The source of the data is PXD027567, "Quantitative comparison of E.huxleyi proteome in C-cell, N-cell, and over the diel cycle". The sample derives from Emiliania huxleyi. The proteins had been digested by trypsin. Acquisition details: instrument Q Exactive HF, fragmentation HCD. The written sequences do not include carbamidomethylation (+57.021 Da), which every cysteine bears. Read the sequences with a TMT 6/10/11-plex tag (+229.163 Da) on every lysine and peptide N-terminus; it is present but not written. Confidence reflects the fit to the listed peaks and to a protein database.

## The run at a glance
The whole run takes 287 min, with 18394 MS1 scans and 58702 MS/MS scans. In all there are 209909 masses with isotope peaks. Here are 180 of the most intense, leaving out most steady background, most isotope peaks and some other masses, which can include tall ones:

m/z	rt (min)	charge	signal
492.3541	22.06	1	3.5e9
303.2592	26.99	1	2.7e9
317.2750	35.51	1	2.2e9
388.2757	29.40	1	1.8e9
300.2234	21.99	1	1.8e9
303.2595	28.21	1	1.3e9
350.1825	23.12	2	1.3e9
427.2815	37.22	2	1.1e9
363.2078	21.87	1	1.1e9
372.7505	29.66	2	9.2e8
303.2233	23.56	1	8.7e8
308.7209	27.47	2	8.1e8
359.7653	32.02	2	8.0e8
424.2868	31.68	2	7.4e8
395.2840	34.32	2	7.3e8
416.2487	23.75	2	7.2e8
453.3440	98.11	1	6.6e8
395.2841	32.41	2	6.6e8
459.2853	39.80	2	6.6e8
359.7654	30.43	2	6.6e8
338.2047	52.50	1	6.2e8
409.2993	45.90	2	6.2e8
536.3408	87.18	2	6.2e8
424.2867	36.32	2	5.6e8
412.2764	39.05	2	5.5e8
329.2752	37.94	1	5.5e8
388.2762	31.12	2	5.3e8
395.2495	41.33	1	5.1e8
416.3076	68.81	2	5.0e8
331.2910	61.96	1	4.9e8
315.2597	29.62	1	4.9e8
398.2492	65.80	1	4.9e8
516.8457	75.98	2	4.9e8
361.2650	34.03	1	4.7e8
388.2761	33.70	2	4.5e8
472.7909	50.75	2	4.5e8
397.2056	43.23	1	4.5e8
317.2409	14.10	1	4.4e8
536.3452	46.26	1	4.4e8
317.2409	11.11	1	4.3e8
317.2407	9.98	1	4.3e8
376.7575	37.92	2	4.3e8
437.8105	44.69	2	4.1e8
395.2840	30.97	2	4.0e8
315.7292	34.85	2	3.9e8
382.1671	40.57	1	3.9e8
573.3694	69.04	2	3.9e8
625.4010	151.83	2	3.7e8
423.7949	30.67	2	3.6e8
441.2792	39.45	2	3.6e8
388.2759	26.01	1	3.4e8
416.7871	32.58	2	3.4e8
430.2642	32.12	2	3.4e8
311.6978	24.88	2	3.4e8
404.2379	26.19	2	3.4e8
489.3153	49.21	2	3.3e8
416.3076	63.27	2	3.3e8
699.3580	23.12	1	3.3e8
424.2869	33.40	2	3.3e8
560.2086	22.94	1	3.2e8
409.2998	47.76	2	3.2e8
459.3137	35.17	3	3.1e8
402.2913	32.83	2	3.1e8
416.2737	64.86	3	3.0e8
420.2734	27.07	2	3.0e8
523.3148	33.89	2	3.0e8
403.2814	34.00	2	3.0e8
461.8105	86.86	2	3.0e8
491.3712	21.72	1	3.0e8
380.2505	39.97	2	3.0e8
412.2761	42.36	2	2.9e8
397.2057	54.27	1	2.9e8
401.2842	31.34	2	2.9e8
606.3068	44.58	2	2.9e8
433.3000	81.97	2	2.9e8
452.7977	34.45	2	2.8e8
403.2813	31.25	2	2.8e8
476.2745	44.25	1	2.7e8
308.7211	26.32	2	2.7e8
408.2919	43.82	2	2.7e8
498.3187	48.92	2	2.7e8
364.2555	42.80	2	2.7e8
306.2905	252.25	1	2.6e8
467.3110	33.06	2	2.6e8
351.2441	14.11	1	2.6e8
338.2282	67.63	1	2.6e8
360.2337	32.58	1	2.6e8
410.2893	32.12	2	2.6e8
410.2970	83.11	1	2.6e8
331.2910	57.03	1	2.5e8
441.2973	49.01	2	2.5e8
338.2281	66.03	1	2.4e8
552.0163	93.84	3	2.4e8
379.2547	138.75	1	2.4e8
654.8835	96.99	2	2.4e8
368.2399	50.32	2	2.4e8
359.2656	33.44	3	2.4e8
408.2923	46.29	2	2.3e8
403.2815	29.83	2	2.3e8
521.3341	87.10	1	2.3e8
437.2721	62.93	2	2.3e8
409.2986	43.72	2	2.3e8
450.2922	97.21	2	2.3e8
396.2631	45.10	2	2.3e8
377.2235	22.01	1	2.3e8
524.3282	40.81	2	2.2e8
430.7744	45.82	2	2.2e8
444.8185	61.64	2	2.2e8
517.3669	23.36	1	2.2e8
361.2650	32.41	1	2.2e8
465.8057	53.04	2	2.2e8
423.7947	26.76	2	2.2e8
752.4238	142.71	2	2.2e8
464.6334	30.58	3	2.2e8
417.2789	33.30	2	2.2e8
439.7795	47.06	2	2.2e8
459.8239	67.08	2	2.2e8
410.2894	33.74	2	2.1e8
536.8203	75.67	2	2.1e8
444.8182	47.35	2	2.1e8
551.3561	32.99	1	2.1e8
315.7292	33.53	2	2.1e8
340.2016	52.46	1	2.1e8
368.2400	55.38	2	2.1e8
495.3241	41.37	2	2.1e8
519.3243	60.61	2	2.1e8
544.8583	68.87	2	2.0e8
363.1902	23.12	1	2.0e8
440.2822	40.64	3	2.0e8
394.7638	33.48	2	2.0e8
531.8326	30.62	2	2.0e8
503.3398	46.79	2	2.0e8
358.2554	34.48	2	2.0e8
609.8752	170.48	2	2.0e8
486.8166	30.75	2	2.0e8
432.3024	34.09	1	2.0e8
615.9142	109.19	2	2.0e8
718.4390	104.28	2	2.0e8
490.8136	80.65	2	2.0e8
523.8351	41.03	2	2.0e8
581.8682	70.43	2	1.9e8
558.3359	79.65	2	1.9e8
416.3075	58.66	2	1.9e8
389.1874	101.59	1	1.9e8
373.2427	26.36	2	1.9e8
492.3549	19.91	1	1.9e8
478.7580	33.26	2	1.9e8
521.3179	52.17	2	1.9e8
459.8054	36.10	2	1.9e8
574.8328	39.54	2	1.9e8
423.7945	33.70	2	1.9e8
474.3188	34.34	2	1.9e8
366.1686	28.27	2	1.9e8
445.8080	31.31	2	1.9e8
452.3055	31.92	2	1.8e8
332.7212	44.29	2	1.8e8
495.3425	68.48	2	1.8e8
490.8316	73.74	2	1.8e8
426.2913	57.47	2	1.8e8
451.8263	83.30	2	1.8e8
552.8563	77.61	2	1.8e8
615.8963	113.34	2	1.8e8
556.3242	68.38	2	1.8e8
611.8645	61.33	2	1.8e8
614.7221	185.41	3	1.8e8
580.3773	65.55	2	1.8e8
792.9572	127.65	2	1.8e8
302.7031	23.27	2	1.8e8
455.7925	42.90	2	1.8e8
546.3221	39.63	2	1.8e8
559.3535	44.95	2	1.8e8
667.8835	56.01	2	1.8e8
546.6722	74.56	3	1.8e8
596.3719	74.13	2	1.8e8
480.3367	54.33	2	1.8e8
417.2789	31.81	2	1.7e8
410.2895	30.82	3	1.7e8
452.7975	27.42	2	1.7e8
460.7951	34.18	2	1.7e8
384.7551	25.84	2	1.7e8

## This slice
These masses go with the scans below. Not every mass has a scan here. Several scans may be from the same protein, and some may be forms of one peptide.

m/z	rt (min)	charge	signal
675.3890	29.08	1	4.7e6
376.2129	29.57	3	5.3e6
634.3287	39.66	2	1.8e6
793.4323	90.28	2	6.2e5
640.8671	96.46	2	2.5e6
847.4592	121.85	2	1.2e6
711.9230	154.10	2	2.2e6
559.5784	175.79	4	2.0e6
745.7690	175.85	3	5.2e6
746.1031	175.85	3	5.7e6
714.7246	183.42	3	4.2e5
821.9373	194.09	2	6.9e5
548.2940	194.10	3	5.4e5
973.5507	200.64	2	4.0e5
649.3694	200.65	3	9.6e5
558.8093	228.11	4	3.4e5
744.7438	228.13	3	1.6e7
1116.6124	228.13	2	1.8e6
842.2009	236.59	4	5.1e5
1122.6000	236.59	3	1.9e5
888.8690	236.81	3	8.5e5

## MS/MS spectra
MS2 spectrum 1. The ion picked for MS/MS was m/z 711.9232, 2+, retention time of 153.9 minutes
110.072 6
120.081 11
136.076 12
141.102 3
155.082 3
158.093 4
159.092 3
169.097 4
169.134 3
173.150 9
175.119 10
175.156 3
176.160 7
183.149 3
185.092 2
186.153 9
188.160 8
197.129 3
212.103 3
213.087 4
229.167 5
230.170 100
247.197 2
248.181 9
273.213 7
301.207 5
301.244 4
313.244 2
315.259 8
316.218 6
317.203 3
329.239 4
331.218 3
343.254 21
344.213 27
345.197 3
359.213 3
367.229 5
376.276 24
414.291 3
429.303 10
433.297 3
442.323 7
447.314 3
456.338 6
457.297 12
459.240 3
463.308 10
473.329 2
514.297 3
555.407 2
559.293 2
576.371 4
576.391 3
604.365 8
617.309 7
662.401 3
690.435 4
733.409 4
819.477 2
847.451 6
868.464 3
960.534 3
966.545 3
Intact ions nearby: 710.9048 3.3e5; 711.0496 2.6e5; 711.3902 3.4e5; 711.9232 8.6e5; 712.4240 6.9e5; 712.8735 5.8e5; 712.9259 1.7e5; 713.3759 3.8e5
Assigned peaks:
376.276: y1
463.308: y2
576.391: y3
690.435: y4
819.477: y5
966.545: y6
344.213: b1
457.297: b2
604.365: b3
733.409: b4
847.451: b5
960.534: b6
316.218: a1
429.303: a2
576.371: a3
120.081: Imm-F
230.170: cleaved tag
Peptide: NLFENLSK - 0.99
Source protein: Peptidyl-prolyl cis-trans isomerase (EMIHUDRAFT_109596, R1DQG9)

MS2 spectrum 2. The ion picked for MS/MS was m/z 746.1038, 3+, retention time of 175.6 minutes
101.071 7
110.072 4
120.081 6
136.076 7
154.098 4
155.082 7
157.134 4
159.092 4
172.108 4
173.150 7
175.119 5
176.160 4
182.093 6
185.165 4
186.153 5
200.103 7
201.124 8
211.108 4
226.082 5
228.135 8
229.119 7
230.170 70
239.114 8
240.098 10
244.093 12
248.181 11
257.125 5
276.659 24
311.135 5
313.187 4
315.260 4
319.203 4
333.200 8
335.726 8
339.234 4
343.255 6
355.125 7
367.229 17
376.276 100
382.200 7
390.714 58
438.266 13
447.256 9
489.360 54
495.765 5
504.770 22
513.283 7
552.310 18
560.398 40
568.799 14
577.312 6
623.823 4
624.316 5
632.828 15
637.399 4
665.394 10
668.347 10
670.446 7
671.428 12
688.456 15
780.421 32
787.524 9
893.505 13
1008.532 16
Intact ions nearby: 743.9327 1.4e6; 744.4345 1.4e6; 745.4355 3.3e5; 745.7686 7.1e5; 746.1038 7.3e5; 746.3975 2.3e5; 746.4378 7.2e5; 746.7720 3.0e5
Assigned peaks:
376.276: y1
489.360: y2
560.398: y3
688.456: y4
787.524: y5
367.229: b1
438.266: b2
552.310: b3
276.659: b3^2
665.394: b4
333.200: b4^2
780.421: b5
390.714: b5^2
893.505: b6
447.256: b6^2
1008.532: b7
504.770: b7^2
568.799: b8^2
632.828: b9^2
668.347: b10^2
670.446: y4-H2O
671.428: y4-NH3
382.200: b5-NH3^2
495.765: b7-H2O^2
623.823: b9-H2O^2
624.316: b9-NH3^2
339.234: a1
637.399: a4
172.108: int. QA-CO
200.103: int. QA
201.124: int. LD-CO
228.135: int. NL
229.119: int. LD
244.093: int. DQ
257.125: int. QQ
313.187: int. QAL
101.071: Imm-Q
110.072: Imm-H
230.170: cleaved tag
Peptide: HANLDLDQQALVQALK at M+1 - 0.99
Source protein: Uncharacterized protein (EMIHUDRAFT_100149, R1CYF0)

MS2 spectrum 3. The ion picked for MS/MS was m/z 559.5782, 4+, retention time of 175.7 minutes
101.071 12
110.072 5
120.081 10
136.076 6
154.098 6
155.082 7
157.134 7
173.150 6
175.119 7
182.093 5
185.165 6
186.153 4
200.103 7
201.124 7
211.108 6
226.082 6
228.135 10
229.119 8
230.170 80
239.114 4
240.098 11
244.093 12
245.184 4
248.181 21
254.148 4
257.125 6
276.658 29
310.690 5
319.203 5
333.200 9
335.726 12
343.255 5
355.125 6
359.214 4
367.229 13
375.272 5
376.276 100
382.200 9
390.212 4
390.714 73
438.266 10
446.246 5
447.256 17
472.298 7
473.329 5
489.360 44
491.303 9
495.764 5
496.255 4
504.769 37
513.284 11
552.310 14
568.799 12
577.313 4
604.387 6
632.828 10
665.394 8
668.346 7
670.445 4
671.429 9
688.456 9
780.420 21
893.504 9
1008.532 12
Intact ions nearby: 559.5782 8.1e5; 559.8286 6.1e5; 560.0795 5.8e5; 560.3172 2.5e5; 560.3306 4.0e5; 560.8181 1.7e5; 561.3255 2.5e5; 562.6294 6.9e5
Assigned peaks:
376.276: y1
489.360: y2
245.184: y2^2
688.456: y4
367.229: b1
438.266: b2
552.310: b3
276.658: b3^2
665.394: b4
333.200: b4^2
780.420: b5
390.714: b5^2
893.504: b6
447.256: b6^2
1008.532: b7
504.769: b7^2
568.799: b8^2
632.828: b9^2
668.346: b10^2
670.445: y4-H2O
671.429: y4-NH3
382.200: b5-NH3^2
495.764: b7-H2O^2
496.255: b7-NH3^2
200.103: int. QA
201.124: int. LD-CO
228.135: int. NL
229.119: int. LD
244.093: int. DQ
257.125: int. QQ
101.071: Imm-Q
110.072: Imm-H
230.170: cleaved tag
Peptide: HANLDLDQQALVQALK - 0.99
Source protein: Uncharacterized protein (EMIHUDRAFT_100149, R1CYF0)

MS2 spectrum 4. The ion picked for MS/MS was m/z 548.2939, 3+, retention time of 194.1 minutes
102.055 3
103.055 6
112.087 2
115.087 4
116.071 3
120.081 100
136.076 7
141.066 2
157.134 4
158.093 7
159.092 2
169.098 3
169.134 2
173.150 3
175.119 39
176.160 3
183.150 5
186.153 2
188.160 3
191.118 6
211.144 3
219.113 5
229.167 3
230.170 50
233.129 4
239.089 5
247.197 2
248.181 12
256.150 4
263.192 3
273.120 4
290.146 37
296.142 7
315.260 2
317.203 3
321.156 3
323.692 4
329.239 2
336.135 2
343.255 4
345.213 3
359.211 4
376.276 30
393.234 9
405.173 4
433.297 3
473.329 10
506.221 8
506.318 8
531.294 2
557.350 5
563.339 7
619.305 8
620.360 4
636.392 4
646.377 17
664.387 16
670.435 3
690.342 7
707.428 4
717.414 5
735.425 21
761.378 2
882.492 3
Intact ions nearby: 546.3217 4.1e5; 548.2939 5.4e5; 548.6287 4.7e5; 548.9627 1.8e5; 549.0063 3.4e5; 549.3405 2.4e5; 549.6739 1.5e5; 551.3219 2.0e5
Assigned peaks:
175.119: y1
290.146: y2
405.173: y3
506.221: y4
619.305: y5
690.342: y6
761.378: y7
393.234: b1
506.318: b2
563.339: b3
664.387: b4
735.425: b5
882.492: b6
158.093: y1-NH3
273.120: y2-NH3
646.377: b4-H2O
717.414: b5-H2O
636.392: a4
707.428: a5
191.118: int. AF-CO
219.113: int. AF
112.087: Imm-R-NH3
120.081: Imm-F
136.076: Imm-Y
230.170: cleaved tag
Peptide: YLGTAFAALTDDR - 0.99
Source protein: Peptidyl-prolyl cis-trans isomerase (EMIHUDRAFT_109596, R1DQG9)

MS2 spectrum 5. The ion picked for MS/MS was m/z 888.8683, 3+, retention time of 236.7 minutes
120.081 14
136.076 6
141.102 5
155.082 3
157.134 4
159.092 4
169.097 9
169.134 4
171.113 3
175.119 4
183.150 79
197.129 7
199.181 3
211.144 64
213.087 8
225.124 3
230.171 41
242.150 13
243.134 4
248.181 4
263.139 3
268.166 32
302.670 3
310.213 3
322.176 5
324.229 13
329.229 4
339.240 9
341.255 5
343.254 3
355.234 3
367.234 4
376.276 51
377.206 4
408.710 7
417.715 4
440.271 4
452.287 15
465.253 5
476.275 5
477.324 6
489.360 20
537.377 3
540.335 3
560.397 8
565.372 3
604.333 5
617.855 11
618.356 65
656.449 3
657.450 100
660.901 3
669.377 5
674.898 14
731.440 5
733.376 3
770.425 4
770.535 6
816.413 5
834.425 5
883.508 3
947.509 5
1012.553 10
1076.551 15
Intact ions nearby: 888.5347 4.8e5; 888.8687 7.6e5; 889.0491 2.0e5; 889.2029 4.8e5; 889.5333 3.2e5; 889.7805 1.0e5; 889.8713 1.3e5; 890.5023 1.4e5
Assigned peaks:
376.276: y1
489.360: y2
560.397: y3
657.450: y4
329.229: y4^2
770.535: y5
377.206: b1
476.275: b2
604.333: b3
733.376: b4
834.425: b5
947.509: b6
1076.551: b7
540.335: b3-CH4SO
669.377: b4-CH4SO
770.425: b5-CH4SO
816.413: b5-H2O
883.508: b6-CH4SO
1012.553: b7-CH4SO
268.166: int. PLG
310.213: int. VPL
324.229: int. PLL
355.234: int. LLQ
367.234: int. PLGV
452.287: int. PLLQ
565.372: int. PLLQL
230.171: cleaved tag
Peptide: M[Oxidation]VQETLEPLGVPLLQLPAIK at M+1 - 0.99
Source protein: Glycosyl transferase family 28 C-terminal domain-containing protein (EHUX00137_LOCUS23598, A0A7S3SMV5)

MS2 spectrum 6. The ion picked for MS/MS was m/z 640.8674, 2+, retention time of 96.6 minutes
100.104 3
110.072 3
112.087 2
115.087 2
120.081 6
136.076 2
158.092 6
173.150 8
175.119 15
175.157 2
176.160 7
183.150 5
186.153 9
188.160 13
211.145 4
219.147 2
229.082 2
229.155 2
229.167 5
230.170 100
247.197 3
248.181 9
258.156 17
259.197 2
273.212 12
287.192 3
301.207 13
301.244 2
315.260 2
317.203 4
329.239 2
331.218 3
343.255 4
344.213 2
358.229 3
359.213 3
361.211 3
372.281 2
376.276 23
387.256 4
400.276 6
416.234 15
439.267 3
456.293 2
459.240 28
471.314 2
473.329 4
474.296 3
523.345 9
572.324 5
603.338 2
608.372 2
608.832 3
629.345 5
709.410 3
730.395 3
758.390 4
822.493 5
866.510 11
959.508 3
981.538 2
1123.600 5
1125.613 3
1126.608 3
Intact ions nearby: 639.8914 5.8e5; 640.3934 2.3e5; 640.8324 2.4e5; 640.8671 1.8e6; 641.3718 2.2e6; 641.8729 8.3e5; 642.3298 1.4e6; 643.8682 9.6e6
Assigned peaks:
376.276: y1
523.345: y2
709.410: y4
822.493: y5
287.192: b1
344.213: b2
459.240: b3
572.324: b4
629.345: b5
758.390: b6
259.197: a1
730.395: a6
120.081: Imm-F
230.170: cleaved tag
Peptide: GGDLGEFK - 0.99
Source protein: Peptidyl-prolyl cis-trans isomerase (EMIHUDRAFT_109596, R1DQG9)

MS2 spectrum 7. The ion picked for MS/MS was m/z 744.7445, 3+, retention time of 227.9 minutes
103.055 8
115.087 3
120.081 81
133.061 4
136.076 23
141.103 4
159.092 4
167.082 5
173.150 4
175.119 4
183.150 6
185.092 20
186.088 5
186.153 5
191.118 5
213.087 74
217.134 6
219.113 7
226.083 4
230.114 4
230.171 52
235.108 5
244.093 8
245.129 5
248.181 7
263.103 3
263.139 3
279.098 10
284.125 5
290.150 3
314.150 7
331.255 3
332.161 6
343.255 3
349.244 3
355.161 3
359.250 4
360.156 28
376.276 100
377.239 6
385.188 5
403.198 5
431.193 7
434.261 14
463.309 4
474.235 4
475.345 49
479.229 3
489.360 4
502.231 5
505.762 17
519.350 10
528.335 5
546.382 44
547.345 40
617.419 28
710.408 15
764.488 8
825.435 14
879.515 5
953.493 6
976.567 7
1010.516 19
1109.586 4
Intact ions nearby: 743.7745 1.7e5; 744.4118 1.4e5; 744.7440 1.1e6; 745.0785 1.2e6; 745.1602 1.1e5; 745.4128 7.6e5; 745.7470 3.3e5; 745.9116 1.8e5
Assigned peaks:
376.276: y1
475.345: y2
546.382: y3
617.419: y4
764.488: y5
879.515: y6
976.567: y7
377.239: b1
434.261: b2
547.345: b3
710.408: b4
825.435: b5
953.493: b6
1010.516: b7
1109.586: b8
359.250: y1-NH3
349.244: a1
519.350: a3
185.092: int. PD-CO
186.088: int. QG
191.118: int. FA-CO
213.087: int. PD
217.134: int. FP-CO
219.113: int. FA
235.108: int. DF-CO
244.093: int. DQ
245.129: int. FP
263.103: int. DF
279.098: int. YD
290.150: int. FAA
360.156: int. FPD
431.193: int. PDFA
502.231: int. PDFAA
120.081: Imm-F
136.076: Imm-Y
230.171: cleaved tag
Peptide: FGLYDQGVFPDFAAVK - 0.99
Source protein: Uncharacterized protein (EMIHUDRAFT_100149, R1CYF0)

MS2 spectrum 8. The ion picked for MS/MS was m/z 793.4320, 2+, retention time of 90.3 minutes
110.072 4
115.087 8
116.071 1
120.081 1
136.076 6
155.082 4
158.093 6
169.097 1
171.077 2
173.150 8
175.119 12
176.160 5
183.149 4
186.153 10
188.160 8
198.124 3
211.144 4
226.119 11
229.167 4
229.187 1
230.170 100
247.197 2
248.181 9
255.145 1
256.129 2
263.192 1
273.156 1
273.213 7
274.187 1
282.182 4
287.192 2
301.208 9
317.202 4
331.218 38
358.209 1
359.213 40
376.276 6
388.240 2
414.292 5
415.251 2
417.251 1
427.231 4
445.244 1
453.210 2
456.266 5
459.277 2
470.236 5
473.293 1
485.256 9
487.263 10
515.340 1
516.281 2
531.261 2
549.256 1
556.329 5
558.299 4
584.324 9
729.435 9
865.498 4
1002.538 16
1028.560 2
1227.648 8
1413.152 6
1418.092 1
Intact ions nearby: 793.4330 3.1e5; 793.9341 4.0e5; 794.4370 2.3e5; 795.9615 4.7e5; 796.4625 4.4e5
Assigned peaks:
175.119: y1
487.263: y5
558.299: y6
1002.538: y10
1227.648: y12
359.213: b1
456.266: b2
584.324: b3
865.498: b6
1028.560: b7
158.093: y1-NH3
470.236: y5-NH3
331.218: a1
556.329: a3
226.119: int. APG
256.129: int. PGT
282.182: int. PLA
445.244: int. PLAY
516.281: int. PLAYA
136.076: Imm-Y
230.170: cleaved tag
Peptide: EPQPLAYAPGTGR - 0.99
Source protein: Glycosyl transferase family 28 C-terminal domain-containing protein (EHUX00137_LOCUS23598, A0A7S3SMV5)

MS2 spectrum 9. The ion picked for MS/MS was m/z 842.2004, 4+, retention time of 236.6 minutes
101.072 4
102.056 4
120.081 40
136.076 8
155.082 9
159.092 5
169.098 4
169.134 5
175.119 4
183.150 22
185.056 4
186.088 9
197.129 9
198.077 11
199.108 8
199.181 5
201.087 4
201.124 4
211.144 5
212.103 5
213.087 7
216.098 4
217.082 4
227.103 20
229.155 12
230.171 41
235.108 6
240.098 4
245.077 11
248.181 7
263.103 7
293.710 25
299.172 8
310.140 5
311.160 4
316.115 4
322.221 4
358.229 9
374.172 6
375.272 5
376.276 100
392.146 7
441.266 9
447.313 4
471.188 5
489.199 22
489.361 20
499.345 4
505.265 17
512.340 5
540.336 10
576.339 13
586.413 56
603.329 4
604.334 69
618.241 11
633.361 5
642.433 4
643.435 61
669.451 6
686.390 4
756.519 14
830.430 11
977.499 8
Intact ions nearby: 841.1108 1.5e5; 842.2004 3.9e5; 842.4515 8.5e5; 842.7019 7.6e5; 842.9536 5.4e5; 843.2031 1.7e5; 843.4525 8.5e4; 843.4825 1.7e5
Assigned peaks:
376.276: y1
489.361: y2
586.413: y3
293.710: y3^2
643.435: y4
322.221: y4^2
756.519: y5
358.229: b2
505.265: b3
604.334: b4
830.430: b6
977.499: b7
441.266: b3-CH4SO
540.336: b4-CH4SO
576.339: a4
155.082: int. GP
169.134: int. VP-CO
183.150: int. PI-CO
186.088: int. GQ
197.129: int. VP
199.108: int. PE-CO
201.087: int. EA
211.144: int. PI
216.098: int. SQ
217.082: int. SE
227.103: int. PE
235.108: int. FS
245.077: int. DE
263.103: int. FD
299.172: int. QLG
316.115: int. DEA
374.172: int. PEF
392.146: int. EFD
489.199: int. PEFD
618.241: int. PEFDE
101.072: Imm-Q
102.056: Imm-E
120.081: Imm-F
230.171: cleaved tag
Peptide: GAM[Oxidation]VPEFDEAVFSQTSEQLGQIIGPIK - 0.90
Source protein: Peptidyl-prolyl cis-trans isomerase (EMIHUDRAFT_109596, R1DQG9)

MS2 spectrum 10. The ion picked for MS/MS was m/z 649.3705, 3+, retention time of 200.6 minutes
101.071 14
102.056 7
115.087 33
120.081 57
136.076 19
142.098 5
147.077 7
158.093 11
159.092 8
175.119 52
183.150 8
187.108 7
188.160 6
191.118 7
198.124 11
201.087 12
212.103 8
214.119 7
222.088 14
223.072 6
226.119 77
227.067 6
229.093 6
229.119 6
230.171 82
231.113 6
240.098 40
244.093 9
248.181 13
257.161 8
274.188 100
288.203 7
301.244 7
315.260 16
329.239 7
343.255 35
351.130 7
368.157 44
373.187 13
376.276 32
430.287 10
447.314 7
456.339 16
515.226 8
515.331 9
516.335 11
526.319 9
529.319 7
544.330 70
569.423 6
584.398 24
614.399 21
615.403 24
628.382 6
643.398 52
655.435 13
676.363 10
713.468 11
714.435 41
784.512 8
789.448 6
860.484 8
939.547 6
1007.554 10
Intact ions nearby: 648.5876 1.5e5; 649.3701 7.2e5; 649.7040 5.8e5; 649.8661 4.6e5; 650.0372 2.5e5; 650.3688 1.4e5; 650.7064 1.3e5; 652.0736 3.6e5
Assigned peaks:
175.119: y1
274.188: y2
676.363: y6
789.448: y7
860.484: y8
1007.554: y9
343.255: b1
430.287: b2
544.330: b3
643.398: b4
714.435: b5
939.547: b7
158.093: y1-NH3
257.161: y2-NH3
526.319: b3-H2O
315.260: a1
516.335: a3
615.403: a4
198.124: int. PQ-CO
214.119: int. NV
226.119: int. PQ
229.119: int. LD
373.187: int. PQF
101.071: Imm-Q
120.081: Imm-F
230.171: cleaved tag
Peptide: ISNVAPQFALSSLDVR - 0.99
Source protein: Glycosyl transferase family 28 C-terminal domain-containing protein (EHUX00137_LOCUS23598, A0A7S3SMV5)

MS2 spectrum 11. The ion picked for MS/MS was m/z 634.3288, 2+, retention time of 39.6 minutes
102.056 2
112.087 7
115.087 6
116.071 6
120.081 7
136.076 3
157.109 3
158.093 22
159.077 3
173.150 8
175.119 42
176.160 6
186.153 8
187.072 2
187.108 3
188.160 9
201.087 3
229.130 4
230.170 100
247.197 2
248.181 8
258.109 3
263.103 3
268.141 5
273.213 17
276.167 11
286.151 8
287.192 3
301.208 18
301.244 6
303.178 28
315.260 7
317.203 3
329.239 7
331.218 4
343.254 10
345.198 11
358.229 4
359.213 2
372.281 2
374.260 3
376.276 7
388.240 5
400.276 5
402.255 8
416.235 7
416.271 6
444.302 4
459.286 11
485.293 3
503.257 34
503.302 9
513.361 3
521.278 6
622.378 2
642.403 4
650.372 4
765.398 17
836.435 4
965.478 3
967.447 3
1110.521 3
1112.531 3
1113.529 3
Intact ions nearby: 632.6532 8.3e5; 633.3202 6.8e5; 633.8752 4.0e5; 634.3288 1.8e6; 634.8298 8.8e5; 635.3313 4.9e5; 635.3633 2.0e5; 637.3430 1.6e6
Assigned peaks:
175.119: y1
303.178: y3
503.257: y5
967.447: y9
301.208: b1
402.255: b2
503.302: b3
650.372: b4
765.398: b5
836.435: b6
965.478: b7
157.109: y1-H2O
158.093: y1-NH3
229.130: y2-NH3
286.151: y3-NH3
485.293: b3-H2O
273.213: a1
374.260: a2
622.378: a4
159.077: int. DA-CO
187.072: int. DA
201.087: int. AE
258.109: int. AEG
263.103: int. FD
102.056: Imm-E
112.087: Imm-R-NH3
120.081: Imm-F
230.170: cleaved tag
Peptide: ATTFDAEGAR - 0.99
Source protein: Glycosyl transferase family 28 C-terminal domain-containing protein (EHUX00137_LOCUS23598, A0A7S3SMV5)

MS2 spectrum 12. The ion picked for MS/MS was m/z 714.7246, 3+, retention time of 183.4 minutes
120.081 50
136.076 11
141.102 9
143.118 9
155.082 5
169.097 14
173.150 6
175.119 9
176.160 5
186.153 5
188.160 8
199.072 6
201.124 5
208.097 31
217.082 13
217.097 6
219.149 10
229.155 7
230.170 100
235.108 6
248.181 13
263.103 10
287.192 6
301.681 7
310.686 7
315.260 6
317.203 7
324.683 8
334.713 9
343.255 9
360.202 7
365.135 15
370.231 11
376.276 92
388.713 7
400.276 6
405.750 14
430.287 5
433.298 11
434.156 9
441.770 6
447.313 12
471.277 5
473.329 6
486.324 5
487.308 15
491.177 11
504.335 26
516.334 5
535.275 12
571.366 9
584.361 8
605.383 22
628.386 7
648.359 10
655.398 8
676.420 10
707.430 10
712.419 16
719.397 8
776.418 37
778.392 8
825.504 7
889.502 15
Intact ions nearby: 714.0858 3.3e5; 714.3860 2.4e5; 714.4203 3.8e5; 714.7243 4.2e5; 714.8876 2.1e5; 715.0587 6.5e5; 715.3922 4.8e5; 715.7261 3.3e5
Assigned peaks:
376.276: y1
504.335: y2
605.383: y3
676.420: y4
287.192: b1
535.275: b3
648.359: b4
719.397: b5
776.418: b6
889.502: b7
486.324: y2-H2O
487.308: y2-NH3
370.231: b2-CH4SO
471.277: b3-CH4SO
584.361: b4-CH4SO
655.398: b5-CH4SO
712.419: b6-CH4SO
825.504: b7-CH4SO
120.081: Imm-F
230.170: cleaved tag
Peptide: GM[Oxidation]TLAGIVFDTDATQK - 0.99
Source protein: Glycosyl transferase family 28 C-terminal domain-containing protein (EHUX00137_LOCUS23598, A0A7S3SMV5)

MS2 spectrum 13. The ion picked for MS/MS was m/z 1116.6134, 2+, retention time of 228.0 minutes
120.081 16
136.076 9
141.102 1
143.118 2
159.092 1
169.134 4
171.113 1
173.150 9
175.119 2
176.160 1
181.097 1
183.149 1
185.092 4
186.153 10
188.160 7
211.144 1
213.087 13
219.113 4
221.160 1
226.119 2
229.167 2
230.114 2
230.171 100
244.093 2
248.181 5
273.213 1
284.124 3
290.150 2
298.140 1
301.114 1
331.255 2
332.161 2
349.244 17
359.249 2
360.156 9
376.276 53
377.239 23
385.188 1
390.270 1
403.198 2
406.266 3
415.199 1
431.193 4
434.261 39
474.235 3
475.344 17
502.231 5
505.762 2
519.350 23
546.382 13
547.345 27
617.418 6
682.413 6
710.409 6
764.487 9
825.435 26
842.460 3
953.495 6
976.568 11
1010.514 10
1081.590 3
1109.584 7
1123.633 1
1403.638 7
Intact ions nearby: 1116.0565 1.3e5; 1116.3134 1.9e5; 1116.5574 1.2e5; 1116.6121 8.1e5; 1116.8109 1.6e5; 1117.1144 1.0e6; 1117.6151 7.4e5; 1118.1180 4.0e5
The same neutral mass as scan 7, in a different charge state and at about the same time. Shared peaks include scan 7's b7, b8, y1, y2, y3, y4, y5 and y7.
Assigned peaks:
376.276: y1
475.344: y2
546.382: y3
617.418: y4
764.487: y5
976.568: y7
1123.633: y8
377.239: b1
434.261: b2
547.345: b3
710.409: b4
825.435: b5
953.495: b6
1010.514: b7
1109.584: b8
359.249: y1-NH3
349.244: a1
406.266: a2
519.350: a3
682.413: a4
1081.590: a8
143.118: int. GL-CO
171.113: int. GL
185.092: int. PD-CO
213.087: int. PD
219.113: int. FA
244.093: int. DQ
290.150: int. FAA
301.114: int. DQG
360.156: int. FPD
431.193: int. PDFA
502.231: int. PDFAA
120.081: Imm-F
136.076: Imm-Y
230.171: cleaved tag
Peptide: FGLYDQGVFPDFAAVK - 0.99
Source protein: Uncharacterized protein (EMIHUDRAFT_100149, R1CYF0)

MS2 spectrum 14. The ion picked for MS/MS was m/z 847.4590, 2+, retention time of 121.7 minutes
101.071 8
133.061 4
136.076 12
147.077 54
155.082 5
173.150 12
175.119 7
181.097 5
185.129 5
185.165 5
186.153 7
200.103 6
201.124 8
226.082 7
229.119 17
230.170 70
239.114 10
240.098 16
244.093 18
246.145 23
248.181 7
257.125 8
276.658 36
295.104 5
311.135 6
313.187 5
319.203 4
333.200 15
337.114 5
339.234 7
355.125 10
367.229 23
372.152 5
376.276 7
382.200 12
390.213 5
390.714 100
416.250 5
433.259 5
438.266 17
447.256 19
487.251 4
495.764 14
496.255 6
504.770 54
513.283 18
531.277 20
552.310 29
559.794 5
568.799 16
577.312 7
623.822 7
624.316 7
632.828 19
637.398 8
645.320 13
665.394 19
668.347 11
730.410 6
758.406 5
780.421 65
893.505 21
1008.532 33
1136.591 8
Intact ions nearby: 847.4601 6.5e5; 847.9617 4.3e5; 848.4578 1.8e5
Compared with scan 3, the neutral mass is about 541.38 Da lighter. Shared peaks include that scan's b5, b6, b6^2, b7, b7^2, b8^2, b9^2 and b10^2. Moved by the same mass: scan 3's y4 to 147.077 (y1 here).
Assigned peaks:
147.077: y1
246.145: y2
367.229: b1
438.266: b2
552.310: b3
665.394: b4
780.421: b5
893.505: b6
447.256: b6^2
1008.532: b7
504.770: b7^2
1136.591: b8
568.799: b8^2
632.828: b9^2
668.347: b10^2
229.119: y2-NH3
495.764: b7-H2O^2
496.255: b7-NH3^2
559.794: b8-H2O^2
623.822: b9-H2O^2
624.316: b9-NH3^2
339.234: a1
637.398: a4
185.129: int. AL
200.103: int. QA
244.093: int. DQ
257.125: int. QQ
313.187: int. QAL
372.152: int. DQQ
101.071: Imm-Q
230.170: cleaved tag
Peptide: HANLDLDQQALVQ - 0.99
Source protein: Uncharacterized protein (EMIHUDRAFT_100149, R1CYF0)

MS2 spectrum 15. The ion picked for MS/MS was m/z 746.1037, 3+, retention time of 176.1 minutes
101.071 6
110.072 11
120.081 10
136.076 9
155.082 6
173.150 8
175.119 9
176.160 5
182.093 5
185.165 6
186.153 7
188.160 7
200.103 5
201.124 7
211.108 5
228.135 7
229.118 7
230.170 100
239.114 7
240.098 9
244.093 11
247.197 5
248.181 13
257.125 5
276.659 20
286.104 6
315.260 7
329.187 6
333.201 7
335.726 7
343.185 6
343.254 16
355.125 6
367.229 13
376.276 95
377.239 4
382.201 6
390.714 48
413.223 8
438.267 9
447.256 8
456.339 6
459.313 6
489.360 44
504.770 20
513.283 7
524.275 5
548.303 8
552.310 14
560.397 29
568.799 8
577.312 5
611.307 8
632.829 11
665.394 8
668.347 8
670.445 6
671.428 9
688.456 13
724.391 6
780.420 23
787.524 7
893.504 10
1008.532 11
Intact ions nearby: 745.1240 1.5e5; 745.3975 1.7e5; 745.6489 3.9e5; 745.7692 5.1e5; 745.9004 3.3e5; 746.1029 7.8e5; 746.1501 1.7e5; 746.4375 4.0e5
Assigned peaks:
376.276: y1
489.360: y2
560.397: y3
688.456: y4
787.524: y5
367.229: b1
438.267: b2
552.310: b3
276.659: b3^2
665.394: b4
333.201: b4^2
780.420: b5
390.714: b5^2
893.504: b6
447.256: b6^2
1008.532: b7
504.770: b7^2
568.799: b8^2
632.829: b9^2
668.347: b10^2
670.445: y4-H2O
671.428: y4-NH3
382.201: b5-NH3^2
200.103: int. QA
201.124: int. LD-CO
228.135: int. NL
229.118: int. LD
244.093: int. DQ
257.125: int. QQ
101.071: Imm-Q
110.072: Imm-H
230.170: cleaved tag
Peptide: HANLDLDQQALVQALK at M+1 - 0.99
Source protein: Uncharacterized protein (EMIHUDRAFT_100149, R1CYF0)

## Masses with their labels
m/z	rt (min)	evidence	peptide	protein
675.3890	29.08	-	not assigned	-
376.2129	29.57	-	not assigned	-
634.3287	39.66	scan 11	ATTFDAEGAR	Glycosyl transferase family 28 C-terminal domain-containing protein (A0A7S3SMV5)
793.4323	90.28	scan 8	EPQPLAYAPGTGR	Glycosyl transferase family 28 C-terminal domain-containing protein (A0A7S3SMV5)
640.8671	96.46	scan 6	GGDLGEFK	Peptidyl-prolyl cis-trans isomerase (R1DQG9)
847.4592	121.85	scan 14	HANLDLDQQALVQ	Uncharacterized protein (R1CYF0)
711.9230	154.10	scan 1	NLFENLSK	Peptidyl-prolyl cis-trans isomerase (R1DQG9)
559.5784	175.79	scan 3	HANLDLDQQALVQALK	Uncharacterized protein (R1CYF0)
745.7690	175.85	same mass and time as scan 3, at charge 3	HANLDLDQQALVQALK	Uncharacterized protein (R1CYF0)
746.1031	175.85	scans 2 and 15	HANLDLDQQALVQALK at M+1	Uncharacterized protein (R1CYF0)
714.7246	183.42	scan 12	GM[Oxidation]TLAGIVFDTDATQK	Glycosyl transferase family 28 C-terminal domain-containing protein (A0A7S3SMV5)
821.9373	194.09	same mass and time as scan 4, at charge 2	YLGTAFAALTDDR	Peptidyl-prolyl cis-trans isomerase (R1DQG9)
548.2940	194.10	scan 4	YLGTAFAALTDDR	Peptidyl-prolyl cis-trans isomerase (R1DQG9)
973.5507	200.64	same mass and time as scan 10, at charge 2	ISNVAPQFALSSLDVR	Glycosyl transferase family 28 C-terminal domain-containing protein (A0A7S3SMV5)
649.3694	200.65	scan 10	ISNVAPQFALSSLDVR	Glycosyl transferase family 28 C-terminal domain-containing protein (A0A7S3SMV5)
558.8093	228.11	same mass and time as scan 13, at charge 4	FGLYDQGVFPDFAAVK	Uncharacterized protein (R1CYF0)
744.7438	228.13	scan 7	FGLYDQGVFPDFAAVK	Uncharacterized protein (R1CYF0)
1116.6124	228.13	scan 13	FGLYDQGVFPDFAAVK	Uncharacterized protein (R1CYF0)
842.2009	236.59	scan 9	GAM[Oxidation]VPEFDEAVFSQTSEQLGQIIGPIK	Peptidyl-prolyl cis-trans isomerase (R1DQG9)
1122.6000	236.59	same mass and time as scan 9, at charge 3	GAM[Oxidation]VPEFDEAVFSQTSEQLGQIIGPIK	Peptidyl-prolyl cis-trans isomerase (R1DQG9)
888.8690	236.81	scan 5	M[Oxidation]VQETLEPLGVPLLQLPAIK at M+1	Glycosyl transferase family 28 C-terminal domain-containing protein (A0A7S3SMV5)

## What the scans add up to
- Scans 1, 4, 6 and 9: 4 peptides of Peptidyl-prolyl cis-trans isomerase (EMIHUDRAFT_109596, R1DQG9). These scans cover residues 37-44, 52-64, 116-123 and 125-151 of its 168 residues.
- Scans 2, 3, 7, 13, 14 and 15: 3 peptides of Uncharacterized protein (EMIHUDRAFT_100149, R1CYF0). These scans cover residues 380-395 and 445-460 of its 872 residues.
- Scans 5, 8, 10, 11 and 12: 5 peptides of Glycosyl transferase family 28 C-terminal domain-containing protein (EHUX00137_LOCUS23598, A0A7S3SMV5). These scans cover residues 54-66, 93-128, 195-210 and 410-419 of its 424 residues.